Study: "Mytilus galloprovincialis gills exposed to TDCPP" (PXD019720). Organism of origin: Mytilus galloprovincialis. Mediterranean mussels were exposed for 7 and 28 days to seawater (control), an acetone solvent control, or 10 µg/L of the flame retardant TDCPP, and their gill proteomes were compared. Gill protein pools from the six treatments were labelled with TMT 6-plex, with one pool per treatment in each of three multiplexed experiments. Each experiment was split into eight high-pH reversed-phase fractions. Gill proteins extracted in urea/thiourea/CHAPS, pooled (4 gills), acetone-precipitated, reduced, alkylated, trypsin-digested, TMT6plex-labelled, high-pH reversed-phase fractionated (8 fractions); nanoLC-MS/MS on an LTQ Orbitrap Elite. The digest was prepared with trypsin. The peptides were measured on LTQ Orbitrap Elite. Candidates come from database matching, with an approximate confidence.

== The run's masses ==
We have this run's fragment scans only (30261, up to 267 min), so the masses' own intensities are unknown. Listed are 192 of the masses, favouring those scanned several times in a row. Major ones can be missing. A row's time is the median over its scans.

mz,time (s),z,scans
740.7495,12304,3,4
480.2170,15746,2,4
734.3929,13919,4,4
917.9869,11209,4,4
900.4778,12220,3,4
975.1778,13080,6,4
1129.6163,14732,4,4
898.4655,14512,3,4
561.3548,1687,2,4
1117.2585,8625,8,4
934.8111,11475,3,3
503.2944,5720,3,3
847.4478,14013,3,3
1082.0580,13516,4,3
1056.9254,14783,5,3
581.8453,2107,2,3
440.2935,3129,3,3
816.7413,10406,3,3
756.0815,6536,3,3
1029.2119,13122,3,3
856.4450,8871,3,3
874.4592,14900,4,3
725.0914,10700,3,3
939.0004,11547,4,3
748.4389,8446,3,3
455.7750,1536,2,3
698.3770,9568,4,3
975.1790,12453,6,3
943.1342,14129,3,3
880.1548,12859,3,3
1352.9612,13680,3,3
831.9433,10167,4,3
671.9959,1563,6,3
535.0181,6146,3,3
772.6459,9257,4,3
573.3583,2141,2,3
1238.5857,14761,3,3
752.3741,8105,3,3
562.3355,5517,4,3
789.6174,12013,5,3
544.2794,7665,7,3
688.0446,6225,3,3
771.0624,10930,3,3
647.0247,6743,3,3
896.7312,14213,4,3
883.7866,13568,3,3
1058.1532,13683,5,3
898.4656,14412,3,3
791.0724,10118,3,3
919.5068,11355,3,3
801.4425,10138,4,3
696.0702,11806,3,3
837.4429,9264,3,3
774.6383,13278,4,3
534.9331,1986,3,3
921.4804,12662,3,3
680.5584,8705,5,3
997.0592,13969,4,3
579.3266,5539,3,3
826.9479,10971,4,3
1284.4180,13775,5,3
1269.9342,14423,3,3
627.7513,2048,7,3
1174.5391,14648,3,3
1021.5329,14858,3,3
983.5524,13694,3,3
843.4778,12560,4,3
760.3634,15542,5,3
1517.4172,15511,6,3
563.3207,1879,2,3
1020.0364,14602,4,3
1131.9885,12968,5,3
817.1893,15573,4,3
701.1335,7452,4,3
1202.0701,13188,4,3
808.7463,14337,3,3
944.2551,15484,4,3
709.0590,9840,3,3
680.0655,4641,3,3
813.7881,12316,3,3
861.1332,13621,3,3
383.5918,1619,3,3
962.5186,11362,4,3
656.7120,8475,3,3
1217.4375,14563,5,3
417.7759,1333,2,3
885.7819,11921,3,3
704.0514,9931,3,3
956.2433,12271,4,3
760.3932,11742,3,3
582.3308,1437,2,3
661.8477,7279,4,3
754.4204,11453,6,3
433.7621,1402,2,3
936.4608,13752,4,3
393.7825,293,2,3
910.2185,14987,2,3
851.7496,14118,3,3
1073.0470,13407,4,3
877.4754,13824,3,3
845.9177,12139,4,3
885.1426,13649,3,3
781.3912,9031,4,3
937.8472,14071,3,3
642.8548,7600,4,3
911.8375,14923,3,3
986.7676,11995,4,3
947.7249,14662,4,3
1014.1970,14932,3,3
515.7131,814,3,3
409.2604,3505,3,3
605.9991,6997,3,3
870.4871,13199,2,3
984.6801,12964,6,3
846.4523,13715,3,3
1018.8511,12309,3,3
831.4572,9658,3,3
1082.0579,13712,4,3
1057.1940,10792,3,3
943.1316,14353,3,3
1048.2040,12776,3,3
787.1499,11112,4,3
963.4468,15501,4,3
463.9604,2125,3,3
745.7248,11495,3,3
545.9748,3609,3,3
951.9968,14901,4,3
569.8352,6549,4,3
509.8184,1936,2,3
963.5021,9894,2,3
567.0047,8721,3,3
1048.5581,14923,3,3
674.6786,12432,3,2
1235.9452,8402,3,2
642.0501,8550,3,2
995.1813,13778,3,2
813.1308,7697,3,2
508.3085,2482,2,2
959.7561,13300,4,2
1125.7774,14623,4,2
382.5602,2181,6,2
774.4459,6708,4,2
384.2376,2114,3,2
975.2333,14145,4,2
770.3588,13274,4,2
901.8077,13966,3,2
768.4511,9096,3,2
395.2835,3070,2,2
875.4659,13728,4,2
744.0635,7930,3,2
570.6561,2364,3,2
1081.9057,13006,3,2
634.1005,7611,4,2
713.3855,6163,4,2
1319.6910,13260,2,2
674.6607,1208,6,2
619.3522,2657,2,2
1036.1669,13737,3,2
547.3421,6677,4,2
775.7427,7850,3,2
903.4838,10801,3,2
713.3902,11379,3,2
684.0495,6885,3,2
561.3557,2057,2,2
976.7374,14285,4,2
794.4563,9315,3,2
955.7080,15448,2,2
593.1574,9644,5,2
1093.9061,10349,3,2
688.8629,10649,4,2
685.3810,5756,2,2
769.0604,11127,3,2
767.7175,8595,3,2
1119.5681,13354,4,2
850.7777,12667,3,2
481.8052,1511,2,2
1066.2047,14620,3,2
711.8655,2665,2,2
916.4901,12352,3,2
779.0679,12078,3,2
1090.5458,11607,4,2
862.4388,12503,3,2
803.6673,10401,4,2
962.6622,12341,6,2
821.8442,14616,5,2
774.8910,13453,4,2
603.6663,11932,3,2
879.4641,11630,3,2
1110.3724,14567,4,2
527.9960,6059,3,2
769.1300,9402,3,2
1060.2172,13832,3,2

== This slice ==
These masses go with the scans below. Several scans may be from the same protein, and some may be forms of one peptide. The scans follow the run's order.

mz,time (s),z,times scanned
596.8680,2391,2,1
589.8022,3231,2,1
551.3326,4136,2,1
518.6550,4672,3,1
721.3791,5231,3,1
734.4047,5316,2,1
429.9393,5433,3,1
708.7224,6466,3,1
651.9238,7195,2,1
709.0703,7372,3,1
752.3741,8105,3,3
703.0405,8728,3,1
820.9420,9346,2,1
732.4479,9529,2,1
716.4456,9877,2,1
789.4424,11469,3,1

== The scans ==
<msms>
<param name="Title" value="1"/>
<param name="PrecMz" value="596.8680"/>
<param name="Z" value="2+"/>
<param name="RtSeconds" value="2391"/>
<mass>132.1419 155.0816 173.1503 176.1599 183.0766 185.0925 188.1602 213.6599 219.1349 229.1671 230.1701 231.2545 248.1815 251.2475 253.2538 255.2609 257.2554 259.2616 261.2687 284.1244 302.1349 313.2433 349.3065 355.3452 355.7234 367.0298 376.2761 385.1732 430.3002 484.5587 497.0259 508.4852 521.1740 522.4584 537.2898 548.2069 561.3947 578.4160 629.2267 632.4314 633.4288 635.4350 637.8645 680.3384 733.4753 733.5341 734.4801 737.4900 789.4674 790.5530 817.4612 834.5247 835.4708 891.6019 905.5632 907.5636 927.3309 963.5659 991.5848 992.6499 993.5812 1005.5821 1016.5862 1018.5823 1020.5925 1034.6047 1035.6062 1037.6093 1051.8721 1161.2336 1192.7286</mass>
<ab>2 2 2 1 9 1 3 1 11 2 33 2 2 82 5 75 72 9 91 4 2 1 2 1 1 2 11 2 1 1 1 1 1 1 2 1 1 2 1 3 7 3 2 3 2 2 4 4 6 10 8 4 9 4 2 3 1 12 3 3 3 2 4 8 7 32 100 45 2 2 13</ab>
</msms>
Explained peaks: 376.28 is y1; 733.53 is y2; 790.55 is y3; 891.60 is y4; 992.65 is y5; 302.13 is b3; 817.46 is b6; 183.08 is b2-H2O; 284.12 is b3-H2O; 385.17 is b4-H2O; 789.47 is a6; 1192.73 is precursor; 230.17 is intact tag
Match: (+42.01)-SATTGK(+229.16)K(+229.16) (probable)

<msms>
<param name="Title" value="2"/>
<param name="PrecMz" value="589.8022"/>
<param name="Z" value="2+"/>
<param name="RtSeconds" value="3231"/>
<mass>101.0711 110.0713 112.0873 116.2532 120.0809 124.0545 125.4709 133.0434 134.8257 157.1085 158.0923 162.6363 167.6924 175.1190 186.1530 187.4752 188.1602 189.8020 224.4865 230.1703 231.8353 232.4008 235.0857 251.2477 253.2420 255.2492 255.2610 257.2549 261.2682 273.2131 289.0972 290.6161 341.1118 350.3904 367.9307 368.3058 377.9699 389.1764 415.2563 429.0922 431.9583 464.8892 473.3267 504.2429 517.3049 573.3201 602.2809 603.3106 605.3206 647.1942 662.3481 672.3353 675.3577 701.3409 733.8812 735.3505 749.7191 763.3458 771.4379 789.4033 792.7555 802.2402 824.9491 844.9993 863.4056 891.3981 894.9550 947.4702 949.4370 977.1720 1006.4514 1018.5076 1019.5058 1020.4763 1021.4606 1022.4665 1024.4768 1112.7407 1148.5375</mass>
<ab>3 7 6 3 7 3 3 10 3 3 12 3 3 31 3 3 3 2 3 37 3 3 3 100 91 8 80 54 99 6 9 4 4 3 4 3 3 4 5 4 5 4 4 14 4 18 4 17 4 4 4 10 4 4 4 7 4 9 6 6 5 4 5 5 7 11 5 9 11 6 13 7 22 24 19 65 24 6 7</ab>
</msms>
Explained peaks: 175.12 is y1; 675.36 is y5; 789.40 is y6; 504.24 is b2; 603.31 is b3; 763.35 is b4; 891.40 is b5; 157.11 is y1-H2O; 158.09 is y1-NH3; 735.35 is a4; 863.41 is a5; 101.07 is Q immonium; 112.09 is R-NH3 immonium; 133.04 is C(cam) immonium; 230.17 is intact tag
Match: (+229.16)-C(+57.02)NVC(+57.02)QLR (favoured)

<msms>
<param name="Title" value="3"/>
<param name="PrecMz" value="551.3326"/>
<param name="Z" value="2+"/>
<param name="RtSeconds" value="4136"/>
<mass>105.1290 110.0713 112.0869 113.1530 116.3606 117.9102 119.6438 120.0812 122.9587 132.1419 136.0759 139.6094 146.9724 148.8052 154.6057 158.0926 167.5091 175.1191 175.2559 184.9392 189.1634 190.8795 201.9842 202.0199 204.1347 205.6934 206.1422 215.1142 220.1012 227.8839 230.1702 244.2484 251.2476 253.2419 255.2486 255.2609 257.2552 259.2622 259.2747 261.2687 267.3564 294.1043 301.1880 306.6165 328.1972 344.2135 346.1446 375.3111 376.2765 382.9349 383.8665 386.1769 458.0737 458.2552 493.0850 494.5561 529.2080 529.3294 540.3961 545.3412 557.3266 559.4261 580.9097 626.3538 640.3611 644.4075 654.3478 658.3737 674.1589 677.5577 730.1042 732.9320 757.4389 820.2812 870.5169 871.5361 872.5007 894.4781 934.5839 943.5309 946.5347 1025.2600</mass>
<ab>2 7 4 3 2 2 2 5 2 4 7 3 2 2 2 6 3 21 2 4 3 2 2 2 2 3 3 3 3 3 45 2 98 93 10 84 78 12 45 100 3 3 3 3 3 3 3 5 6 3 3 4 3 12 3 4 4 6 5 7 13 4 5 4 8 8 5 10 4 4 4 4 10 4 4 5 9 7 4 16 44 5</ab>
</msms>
Explained peaks: 175.12 is y1; 545.34 is y5; 644.41 is y6; 344.21 is b1; 458.26 is b2; 557.33 is b3; 658.37 is b4; 757.44 is b5; 870.52 is b6; 158.09 is y1-NH3; 215.11 is y2-NH3; 328.20 is y3-NH3; 640.36 is b4-H2O; 529.33 is a3; 112.09 is R-NH3 immonium; 230.17 is intact tag
Match: (+229.16)-NNVTVLGR (probable)

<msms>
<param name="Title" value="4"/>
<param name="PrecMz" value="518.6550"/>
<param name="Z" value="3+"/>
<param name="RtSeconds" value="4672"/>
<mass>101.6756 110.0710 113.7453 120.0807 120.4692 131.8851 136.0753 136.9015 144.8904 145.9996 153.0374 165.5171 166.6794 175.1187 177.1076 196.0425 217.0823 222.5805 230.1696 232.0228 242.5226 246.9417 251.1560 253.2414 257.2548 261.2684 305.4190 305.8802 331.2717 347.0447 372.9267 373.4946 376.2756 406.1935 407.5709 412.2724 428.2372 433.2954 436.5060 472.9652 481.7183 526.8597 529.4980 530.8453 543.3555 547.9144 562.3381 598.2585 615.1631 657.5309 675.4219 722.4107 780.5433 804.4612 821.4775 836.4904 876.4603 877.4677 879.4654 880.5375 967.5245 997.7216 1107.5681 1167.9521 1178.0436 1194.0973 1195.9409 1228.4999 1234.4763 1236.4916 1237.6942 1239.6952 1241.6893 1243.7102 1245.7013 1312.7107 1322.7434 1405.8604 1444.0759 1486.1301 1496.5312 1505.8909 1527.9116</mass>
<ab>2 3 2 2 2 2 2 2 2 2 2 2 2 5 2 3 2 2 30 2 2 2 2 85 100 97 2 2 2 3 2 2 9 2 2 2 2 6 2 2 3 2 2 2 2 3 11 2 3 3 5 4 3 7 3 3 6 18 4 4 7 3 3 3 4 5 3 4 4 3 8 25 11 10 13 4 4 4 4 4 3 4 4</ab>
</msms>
Explained peaks: 376.28 is y1; 433.30 is y2; 562.34 is y3; 675.42 is y4; 804.46 is y5; 967.52 is y6; 136.08 is Y immonium; 230.17 is intact tag
Match: (+229.16)-K(+229.16)YEIEGK(+229.16) (probable)

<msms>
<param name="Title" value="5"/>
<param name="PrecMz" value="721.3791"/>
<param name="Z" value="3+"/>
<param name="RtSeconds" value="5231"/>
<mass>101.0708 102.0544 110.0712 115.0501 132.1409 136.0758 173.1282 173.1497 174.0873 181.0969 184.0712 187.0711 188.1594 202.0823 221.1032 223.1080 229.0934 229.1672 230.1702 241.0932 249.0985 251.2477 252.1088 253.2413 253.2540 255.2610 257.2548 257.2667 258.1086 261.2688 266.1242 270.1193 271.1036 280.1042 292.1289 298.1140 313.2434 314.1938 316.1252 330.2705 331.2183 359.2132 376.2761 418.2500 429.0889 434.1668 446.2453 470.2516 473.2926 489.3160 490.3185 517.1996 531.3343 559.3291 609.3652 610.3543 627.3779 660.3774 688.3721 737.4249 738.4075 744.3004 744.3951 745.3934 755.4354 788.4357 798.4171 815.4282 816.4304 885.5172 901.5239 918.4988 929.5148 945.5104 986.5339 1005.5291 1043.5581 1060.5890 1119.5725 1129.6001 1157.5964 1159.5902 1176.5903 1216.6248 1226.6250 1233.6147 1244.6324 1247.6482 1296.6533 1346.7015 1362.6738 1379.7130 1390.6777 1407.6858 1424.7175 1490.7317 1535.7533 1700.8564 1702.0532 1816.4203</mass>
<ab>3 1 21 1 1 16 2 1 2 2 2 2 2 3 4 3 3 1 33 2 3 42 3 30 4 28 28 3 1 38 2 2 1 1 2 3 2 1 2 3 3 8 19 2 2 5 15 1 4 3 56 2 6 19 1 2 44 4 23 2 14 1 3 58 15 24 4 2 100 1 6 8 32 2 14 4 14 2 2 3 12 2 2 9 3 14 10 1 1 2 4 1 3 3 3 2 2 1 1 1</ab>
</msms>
Explained peaks: 376.28 is y1; 490.32 is y2; 627.38 is y3; 314.19 is y3²⁺; 755.44 is y4; 918.50 is y5; 1005.53 is y6; 1119.57 is y7; 1176.59 is y8; 1233.61 is y9; 1346.70 is y10; 359.21 is b1; 446.25 is b2; 559.33 is b3; 688.37 is b4; 745.39 is b5; 816.43 is b6; 929.51 is b7; 986.53 is b8; 1043.56 is b9; 1157.60 is b10; 1244.63 is b11; 1407.69 is b12; 1535.75 is b13; 473.29 is y2-NH3; 609.37 is y3-H2O; 610.35 is y3-NH3; 737.42 is y4-H2O; 738.41 is y4-NH3; 798.42 is b6-H2O; 1226.63 is b11-H2O; 1390.68 is b12-NH3; 331.22 is a1; 418.25 is a2; 531.33 is a3; 660.38 is a4; 788.44 is a6; 901.52 is a7; 1129.60 is a10; 115.05 is GG internal; 174.09 is NS-CO internal; 184.07 is NS-H2O internal; 187.07 is EG internal; 202.08 is NS internal; 229.09 is GGN internal; 252.11 is HN internal; 258.11 is EGA internal; 266.12 is QH internal; 292.13 is YQ internal; 316.13 is GGNS internal; 101.07 is Q immonium; 102.05 is E immonium; 110.07 is H immonium; 136.08 is Y immonium; 230.17 is intact tag
Match: (+229.16)-ESIEGAIGGNSYQHNK(+229.16) (secure)

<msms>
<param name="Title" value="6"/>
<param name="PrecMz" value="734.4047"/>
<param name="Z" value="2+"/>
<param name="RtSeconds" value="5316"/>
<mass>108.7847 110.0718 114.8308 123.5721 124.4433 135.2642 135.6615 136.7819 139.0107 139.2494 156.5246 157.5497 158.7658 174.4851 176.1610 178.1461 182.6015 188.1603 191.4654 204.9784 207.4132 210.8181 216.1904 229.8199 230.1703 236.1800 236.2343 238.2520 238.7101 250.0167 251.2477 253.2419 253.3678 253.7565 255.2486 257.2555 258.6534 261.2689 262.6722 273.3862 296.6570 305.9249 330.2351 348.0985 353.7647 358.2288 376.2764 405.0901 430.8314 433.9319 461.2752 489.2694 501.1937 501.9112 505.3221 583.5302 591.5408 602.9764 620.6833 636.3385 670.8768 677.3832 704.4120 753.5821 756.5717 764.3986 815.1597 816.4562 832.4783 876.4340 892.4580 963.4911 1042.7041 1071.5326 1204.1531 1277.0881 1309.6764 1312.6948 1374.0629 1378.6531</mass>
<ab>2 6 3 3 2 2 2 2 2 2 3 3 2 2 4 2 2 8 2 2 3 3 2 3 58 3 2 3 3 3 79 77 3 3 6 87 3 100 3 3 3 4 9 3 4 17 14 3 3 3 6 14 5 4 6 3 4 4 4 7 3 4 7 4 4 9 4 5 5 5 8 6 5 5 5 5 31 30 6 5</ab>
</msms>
Explained peaks: 376.28 is y1; 505.32 is y2; 704.41 is y4; 832.48 is y5; 358.23 is b1; 489.27 is b2; 636.34 is b3; 764.40 is b4; 892.46 is b5; 963.49 is b6; 330.24 is a1; 461.28 is a2; 230.17 is intact tag
Match: (+229.16)-QMFQQAEK(+229.16) (probable)

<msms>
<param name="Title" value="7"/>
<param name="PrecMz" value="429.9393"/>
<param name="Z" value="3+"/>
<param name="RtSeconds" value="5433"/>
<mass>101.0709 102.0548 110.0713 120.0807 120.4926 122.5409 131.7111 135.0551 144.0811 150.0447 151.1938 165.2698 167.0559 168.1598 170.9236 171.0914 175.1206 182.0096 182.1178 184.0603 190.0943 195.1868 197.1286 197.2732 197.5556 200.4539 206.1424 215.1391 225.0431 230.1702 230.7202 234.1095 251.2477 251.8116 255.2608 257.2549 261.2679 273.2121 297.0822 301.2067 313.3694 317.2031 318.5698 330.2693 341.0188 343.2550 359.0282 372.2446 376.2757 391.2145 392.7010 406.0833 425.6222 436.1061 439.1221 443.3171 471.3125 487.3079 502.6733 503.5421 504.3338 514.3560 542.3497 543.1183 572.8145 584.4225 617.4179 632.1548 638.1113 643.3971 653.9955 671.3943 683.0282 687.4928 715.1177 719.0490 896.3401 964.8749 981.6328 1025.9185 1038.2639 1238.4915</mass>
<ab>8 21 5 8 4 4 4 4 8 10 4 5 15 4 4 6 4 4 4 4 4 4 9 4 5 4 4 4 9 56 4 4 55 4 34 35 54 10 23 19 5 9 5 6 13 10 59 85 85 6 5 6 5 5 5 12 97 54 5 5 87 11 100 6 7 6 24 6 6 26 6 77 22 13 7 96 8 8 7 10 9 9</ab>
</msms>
Explained peaks: 376.28 is y1; 504.33 is y2; 617.42 is y3; 301.21 is b1; 372.24 is b2; 471.31 is b3; 542.35 is b4; 671.39 is b5; 487.31 is y2-NH3; 273.21 is a1; 443.32 is a3; 514.36 is a4; 643.40 is a5; 101.07 is Q immonium; 102.05 is E immonium; 230.17 is intact tag
Match: (+229.16)-AAVAELQK(+229.16) (secure)

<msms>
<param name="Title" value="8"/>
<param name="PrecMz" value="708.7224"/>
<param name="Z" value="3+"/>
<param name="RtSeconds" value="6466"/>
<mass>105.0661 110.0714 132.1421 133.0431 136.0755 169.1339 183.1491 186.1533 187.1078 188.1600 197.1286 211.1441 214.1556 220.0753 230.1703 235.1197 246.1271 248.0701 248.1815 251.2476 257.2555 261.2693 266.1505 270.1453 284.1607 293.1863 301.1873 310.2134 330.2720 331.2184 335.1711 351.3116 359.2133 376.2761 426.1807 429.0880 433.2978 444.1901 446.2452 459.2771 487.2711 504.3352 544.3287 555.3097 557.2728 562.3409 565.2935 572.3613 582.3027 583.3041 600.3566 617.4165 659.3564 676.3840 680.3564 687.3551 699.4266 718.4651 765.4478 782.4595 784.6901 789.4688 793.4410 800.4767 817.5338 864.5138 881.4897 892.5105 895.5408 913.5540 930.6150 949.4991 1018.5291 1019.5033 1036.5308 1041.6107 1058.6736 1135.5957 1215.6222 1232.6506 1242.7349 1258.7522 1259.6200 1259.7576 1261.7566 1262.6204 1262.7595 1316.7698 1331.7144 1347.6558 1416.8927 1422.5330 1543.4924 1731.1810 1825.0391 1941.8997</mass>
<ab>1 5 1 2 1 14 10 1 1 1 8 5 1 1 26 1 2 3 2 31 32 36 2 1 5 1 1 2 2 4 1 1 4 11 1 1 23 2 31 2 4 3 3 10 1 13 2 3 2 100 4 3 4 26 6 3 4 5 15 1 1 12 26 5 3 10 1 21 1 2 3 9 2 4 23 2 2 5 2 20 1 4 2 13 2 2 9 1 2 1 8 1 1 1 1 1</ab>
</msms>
Explained peaks: 376.28 is y1; 433.30 is y2; 562.34 is y3; 676.38 is y4; 789.47 is y5; 949.50 is y6; 1036.53 is y7; 1135.60 is y8; 1232.65 is y9; 1331.71 is y10; 331.22 is b1; 446.25 is b2; 583.30 is b3; 680.36 is b4; 793.44 is b5; 892.51 is b6; 544.33 is y3-H2O; 659.36 is y4-NH3; 1018.53 is y7-H2O; 1019.50 is y7-NH3; 1215.62 is y9-NH3; 565.29 is b3-H2O; 555.31 is a3; 765.45 is a5; 864.51 is a6; 169.13 is VP-CO internal; 183.15 is PL-CO internal; 187.11 is VS internal; 197.13 is VP internal; 211.14 is PL internal; 220.08 is SC(+57.02)-CO internal; 235.12 is HP internal; 248.07 is SC(+57.02) internal; 266.15 is PVS-H2O internal; 284.16 is PVS internal; 310.21 is PLV internal; 444.19 is PVSC(+57.02) internal; 557.27 is PVSC(+57.02)L internal; 110.07 is H immonium; 133.04 is C(cam) immonium; 230.17 is intact tag
Match: (+229.16)-TDHPLVPVSC(+57.02)LNEGK(+229.16) (secure)

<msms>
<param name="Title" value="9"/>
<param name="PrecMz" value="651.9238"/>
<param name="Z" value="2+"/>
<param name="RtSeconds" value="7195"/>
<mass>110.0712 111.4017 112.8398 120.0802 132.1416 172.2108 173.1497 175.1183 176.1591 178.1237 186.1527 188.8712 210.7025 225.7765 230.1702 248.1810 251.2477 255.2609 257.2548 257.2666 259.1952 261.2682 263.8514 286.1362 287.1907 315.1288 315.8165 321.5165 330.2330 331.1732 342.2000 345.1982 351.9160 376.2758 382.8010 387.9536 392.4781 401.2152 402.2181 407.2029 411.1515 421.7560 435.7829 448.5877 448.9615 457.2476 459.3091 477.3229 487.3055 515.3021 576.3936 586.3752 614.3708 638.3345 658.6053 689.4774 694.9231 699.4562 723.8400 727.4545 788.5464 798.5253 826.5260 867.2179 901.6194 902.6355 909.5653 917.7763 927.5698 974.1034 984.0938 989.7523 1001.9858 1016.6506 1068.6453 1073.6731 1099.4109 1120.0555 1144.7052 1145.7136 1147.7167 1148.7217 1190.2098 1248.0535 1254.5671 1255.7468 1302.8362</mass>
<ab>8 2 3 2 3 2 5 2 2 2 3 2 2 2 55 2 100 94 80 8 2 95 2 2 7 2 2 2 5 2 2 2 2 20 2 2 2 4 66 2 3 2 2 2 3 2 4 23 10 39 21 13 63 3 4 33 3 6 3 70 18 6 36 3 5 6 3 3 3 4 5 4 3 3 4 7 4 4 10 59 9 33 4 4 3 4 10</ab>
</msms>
Explained peaks: 376.28 is y1; 477.32 is y2; 576.39 is y3; 689.48 is y4; 788.55 is y5; 901.62 is y6; 1016.65 is y7; 287.19 is b1; 402.22 is b2; 515.30 is b3; 614.37 is b4; 727.45 is b5; 826.53 is b6; 927.57 is b7; 459.31 is y2-H2O; 909.57 is b7-H2O; 259.20 is a1; 487.31 is a3; 586.38 is a4; 699.46 is a5; 798.53 is a6; 1302.84 is precursor; 230.17 is intact tag
Match: (+229.16)-GDIVLVTK(+229.16) (secure)

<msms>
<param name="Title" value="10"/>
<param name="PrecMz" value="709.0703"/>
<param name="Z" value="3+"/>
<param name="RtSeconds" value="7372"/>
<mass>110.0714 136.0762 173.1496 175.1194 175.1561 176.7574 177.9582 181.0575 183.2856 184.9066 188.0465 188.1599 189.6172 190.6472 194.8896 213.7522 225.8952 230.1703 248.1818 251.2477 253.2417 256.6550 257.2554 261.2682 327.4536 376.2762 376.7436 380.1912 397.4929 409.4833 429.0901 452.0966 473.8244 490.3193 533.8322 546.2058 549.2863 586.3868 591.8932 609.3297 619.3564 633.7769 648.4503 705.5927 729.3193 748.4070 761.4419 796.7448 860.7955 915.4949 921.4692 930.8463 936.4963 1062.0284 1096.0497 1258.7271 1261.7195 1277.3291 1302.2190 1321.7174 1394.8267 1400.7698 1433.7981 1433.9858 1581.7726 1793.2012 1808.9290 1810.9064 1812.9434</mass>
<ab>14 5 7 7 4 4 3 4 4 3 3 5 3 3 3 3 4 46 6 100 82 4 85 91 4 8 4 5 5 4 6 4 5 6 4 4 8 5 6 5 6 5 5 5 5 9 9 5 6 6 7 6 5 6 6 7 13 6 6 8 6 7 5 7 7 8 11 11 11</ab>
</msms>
Explained peaks: 376.28 is y1; 490.32 is y2; 619.36 is y3; 748.41 is y4; 549.29 is b3; 761.44 is b5; 921.47 is b6; 230.17 is intact tag
Match: (+229.16)-GDFVLC(+57.02)VK(+229.16)EENK(+229.16) (probable)

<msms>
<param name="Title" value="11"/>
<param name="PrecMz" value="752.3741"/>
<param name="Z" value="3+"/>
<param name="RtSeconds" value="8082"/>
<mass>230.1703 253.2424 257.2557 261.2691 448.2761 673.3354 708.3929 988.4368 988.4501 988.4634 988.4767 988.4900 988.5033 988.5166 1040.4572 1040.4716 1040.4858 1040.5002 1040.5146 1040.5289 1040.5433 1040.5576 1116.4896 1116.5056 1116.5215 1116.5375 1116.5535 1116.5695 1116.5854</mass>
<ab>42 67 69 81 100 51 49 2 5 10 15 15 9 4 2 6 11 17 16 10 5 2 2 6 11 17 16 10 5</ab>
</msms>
Explained peaks: 673.34 is y6; 988.48 is y9; 1116.54 is y10; 448.28 is b2; 708.39 is b4; 1040.50 is b7; 230.17 is intact tag
Match: (+229.16)-FAPYC(+57.02)TAVQDTVGQAQNR (probable)

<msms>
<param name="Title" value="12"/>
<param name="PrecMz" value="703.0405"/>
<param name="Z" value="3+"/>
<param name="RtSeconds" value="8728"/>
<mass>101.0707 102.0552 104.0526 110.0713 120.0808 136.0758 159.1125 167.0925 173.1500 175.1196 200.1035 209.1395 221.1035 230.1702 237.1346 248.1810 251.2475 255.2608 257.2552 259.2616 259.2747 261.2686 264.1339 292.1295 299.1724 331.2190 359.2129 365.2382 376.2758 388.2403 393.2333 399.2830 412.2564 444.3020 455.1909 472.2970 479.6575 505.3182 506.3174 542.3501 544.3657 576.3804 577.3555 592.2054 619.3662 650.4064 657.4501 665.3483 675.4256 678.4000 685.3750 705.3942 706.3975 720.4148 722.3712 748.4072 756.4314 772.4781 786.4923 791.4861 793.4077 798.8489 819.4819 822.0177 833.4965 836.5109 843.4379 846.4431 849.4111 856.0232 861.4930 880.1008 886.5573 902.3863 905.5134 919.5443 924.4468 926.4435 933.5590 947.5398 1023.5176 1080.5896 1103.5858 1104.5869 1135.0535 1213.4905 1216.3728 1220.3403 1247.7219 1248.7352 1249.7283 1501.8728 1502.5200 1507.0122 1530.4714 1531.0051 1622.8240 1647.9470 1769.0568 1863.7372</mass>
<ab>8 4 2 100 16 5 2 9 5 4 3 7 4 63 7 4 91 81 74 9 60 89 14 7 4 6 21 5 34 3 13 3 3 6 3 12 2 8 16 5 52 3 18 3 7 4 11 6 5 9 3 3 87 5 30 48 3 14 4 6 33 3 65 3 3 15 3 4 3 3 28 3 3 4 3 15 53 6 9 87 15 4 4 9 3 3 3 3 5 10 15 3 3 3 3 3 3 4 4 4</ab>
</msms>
Explained peaks: 376.28 is y1; 505.32 is y2; 665.35 is y3; 722.37 is y4; 793.41 is y5; 924.45 is y6; 1023.52 is y7; 393.23 is b1; 506.32 is b2; 577.36 is b3; 706.40 is b4; 819.48 is b5; 947.54 is b6; 365.24 is a1; 678.40 is a4; 791.49 is a5; 919.54 is a6; 101.07 is Q immonium; 102.06 is E immonium; 104.05 is M immonium; 110.07 is H immonium; 136.08 is Y immonium; 230.17 is intact tag
Match: (+229.16)-YIAELQHVMAGC(+57.02)EK(+229.16) (secure)

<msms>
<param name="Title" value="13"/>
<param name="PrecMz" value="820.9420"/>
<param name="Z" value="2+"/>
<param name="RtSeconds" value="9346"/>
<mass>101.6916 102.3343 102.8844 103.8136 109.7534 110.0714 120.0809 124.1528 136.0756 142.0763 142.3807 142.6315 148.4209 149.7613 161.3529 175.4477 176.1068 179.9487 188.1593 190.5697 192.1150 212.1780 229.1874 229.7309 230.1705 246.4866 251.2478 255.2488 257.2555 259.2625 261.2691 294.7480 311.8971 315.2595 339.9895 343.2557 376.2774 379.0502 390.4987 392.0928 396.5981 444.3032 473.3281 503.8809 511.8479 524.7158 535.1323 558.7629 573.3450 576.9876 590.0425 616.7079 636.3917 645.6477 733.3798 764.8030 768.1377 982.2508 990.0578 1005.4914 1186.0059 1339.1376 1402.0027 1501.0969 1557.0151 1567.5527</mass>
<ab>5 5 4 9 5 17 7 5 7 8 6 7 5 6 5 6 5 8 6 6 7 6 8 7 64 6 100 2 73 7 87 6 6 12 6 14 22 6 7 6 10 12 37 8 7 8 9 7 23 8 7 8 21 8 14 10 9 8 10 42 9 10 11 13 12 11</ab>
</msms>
Explained peaks: 376.28 is y1; 473.33 is y2; 636.39 is y3; 343.26 is b1; 444.30 is b2; 573.35 is b3; 1005.49 is b6; 315.26 is a1; 136.08 is Y immonium; 230.17 is intact tag
Match: (+229.16)-ITEMWDYPK(+229.16) (secure)

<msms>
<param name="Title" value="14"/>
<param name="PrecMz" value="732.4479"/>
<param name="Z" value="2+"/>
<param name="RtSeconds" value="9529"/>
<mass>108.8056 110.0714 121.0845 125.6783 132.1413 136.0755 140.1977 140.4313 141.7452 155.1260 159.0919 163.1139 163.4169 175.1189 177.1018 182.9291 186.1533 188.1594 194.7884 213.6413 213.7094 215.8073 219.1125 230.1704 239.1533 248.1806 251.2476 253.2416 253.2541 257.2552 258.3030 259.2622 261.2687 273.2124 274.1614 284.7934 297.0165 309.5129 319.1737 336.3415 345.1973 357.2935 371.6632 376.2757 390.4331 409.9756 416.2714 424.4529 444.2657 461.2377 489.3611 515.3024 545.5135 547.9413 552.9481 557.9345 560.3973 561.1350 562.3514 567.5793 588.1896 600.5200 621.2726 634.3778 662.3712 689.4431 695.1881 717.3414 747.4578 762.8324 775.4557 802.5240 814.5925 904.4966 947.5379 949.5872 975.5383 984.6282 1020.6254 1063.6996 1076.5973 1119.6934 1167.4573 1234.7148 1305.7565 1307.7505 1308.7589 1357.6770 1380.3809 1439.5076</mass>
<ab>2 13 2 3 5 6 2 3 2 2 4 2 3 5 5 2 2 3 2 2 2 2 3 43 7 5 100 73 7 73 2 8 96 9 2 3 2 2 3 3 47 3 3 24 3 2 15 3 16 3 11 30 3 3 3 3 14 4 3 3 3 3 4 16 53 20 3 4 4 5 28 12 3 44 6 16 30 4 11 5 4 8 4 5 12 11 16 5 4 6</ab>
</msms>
Explained peaks: 376.28 is y1; 489.36 is y2; 560.40 is y3; 689.44 is y4; 802.52 is y5; 949.59 is y6; 1020.63 is y7; 1119.69 is y8; 345.20 is b1; 444.27 is b2; 515.30 is b3; 662.37 is b4; 775.46 is b5; 904.50 is b6; 975.54 is b7; 416.27 is a2; 634.38 is a4; 747.46 is a5; 947.54 is a7; 461.24 is AFIE internal; 230.17 is intact tag
Match: (+229.16)-DVAFIEAIK(+229.16) (secure)

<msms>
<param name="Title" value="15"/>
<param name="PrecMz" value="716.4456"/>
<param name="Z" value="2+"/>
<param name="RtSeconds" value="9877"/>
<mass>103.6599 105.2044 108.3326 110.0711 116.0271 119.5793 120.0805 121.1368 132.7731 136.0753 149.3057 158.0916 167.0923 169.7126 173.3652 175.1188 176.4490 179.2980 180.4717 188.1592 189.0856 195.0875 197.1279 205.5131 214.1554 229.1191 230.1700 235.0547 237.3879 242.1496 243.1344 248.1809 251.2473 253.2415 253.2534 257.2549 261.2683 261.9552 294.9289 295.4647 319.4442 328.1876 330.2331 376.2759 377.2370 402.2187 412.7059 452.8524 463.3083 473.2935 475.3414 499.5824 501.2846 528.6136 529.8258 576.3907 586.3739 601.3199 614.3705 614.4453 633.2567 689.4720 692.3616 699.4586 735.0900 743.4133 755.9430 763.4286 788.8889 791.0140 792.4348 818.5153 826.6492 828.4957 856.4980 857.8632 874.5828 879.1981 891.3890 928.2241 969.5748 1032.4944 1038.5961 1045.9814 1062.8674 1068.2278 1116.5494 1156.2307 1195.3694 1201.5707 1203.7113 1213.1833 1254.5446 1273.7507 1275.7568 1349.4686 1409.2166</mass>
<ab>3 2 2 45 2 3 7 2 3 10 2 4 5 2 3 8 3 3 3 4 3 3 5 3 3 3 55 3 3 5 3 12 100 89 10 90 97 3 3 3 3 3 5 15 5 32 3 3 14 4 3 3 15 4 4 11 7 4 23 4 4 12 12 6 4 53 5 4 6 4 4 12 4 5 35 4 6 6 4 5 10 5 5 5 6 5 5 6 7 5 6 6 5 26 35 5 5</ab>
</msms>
Explained peaks: 376.28 is y1; 463.31 is y2; 576.39 is y3; 689.47 is y4; 818.52 is y5; 402.22 is b2; 501.28 is b3; 614.37 is b4; 743.41 is b5; 856.50 is b6; 969.57 is b7; 1038.60 is b8-H2O; 473.29 is a3; 586.37 is a4; 328.19 is DVL internal; 230.17 is intact tag
Match: (+229.16)-GDVLELISK(+229.16) (secure)

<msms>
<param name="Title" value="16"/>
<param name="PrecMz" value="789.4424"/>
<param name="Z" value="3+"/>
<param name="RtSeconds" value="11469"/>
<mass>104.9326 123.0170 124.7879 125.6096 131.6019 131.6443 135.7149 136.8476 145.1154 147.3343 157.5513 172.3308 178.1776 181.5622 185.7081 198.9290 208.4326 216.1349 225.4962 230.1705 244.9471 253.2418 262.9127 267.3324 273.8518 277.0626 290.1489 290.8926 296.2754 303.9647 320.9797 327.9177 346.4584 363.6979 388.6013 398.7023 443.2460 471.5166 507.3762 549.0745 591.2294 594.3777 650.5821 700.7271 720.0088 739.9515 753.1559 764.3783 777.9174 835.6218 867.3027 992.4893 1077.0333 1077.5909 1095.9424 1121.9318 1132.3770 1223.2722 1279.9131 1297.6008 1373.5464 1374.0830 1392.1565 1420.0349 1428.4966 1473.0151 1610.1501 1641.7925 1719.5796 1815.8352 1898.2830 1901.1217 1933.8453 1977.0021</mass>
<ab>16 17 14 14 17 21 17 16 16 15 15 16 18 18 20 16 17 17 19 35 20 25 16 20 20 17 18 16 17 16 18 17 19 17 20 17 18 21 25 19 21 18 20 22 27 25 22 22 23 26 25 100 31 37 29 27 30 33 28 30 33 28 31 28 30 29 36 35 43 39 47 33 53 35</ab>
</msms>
Explained peaks: 594.38 is y3; 764.38 is b5; 992.49 is b7; 230.17 is intact tag
Match: (+229.16)-EQYGGIDVLVNNAGIAFK(+229.16) (uncertain)

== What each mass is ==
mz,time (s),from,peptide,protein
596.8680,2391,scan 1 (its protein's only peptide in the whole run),(+42.01)-SATTGK(+229.16)K(+229.16),GMP phosphodiesterase delta subunit domain-containing protein (A0A8B6DU03) (rests on one peptide)
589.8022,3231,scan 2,(+229.16)-C(+57.02)NVC(+57.02)QLR (uncertain),"B box-type domain-containing protein (A0A8B6GPE8), if the peptide is right"
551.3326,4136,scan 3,(+229.16)-NNVTVLGR,B box-type domain-containing protein (A0A8B6GPE8)
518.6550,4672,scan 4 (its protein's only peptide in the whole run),(+229.16)-K(+229.16)YEIEGK(+229.16),UspA domain-containing protein (A0A8B6G5T5) (rests on one peptide)
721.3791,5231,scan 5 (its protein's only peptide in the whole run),(+229.16)-ESIEGAIGGNSYQHNK(+229.16),Dynein light chain Tctex-type 1 (A0A8B6CNS6) (rests on one peptide)
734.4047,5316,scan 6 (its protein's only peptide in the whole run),(+229.16)-QMFQQAEK(+229.16),Leucine zipper transcription factor-like protein 1 (A0A8B6EUH6) (rests on one peptide)
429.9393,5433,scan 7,(+229.16)-AAVAELQK(+229.16),carbonyl reductase (NADPH) (A0A8B6HLT3)
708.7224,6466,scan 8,(+229.16)-TDHPLVPVSC(+57.02)LNEGK(+229.16),Actin-modulator (A0A8B6HHG6)
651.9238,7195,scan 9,(+229.16)-GDIVLVTK(+229.16),Proto-oncogene C-crk (A0A8B6EKI7)
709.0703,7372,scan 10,(+229.16)-GDFVLC(+57.02)VK(+229.16)EENK(+229.16),Proto-oncogene C-crk (A0A8B6EKI7)
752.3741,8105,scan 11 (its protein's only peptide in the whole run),(+229.16)-FAPYC(+57.02)TAVQDTVGQAQNR,Ig-like domain-containing protein (A0A8B6DS29) (rests on one peptide)
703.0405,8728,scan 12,(+229.16)-YIAELQHVMAGC(+57.02)EK(+229.16),Prolyl endopeptidase (A0A8B6BMG3)
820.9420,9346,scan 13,(+229.16)-ITEMWDYPK(+229.16),Prolyl endopeptidase (A0A8B6BMG3)
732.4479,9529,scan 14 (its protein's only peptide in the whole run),(+229.16)-DVAFIEAIK(+229.16),Alanine--glyoxylate aminotransferase (A0A8B6CXJ2) (rests on one peptide)
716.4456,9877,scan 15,(+229.16)-GDVLELISK(+229.16),Proto-oncogene C-crk (A0A8B6EKI7)
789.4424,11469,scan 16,(+229.16)-EQYGGIDVLVNNAGIAFK(+229.16) (uncertain),"carbonyl reductase (NADPH) (A0A8B6HLT3), if the peptide is right"

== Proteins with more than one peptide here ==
- Scans 9, 10 and 15: 3 peptides of Proto-oncogene C-crk (MGAL_10B014423, A0A8B6EKI7). These scans cover residues 46-57, 130-138 and 221-228 of its 391 residues.
- Scans 12 and 13: 2 peptides of Prolyl endopeptidase (MGAL_10B066831, A0A8B6BMG3). These scans cover residues 66-74 and 650-663 of its 708 residues.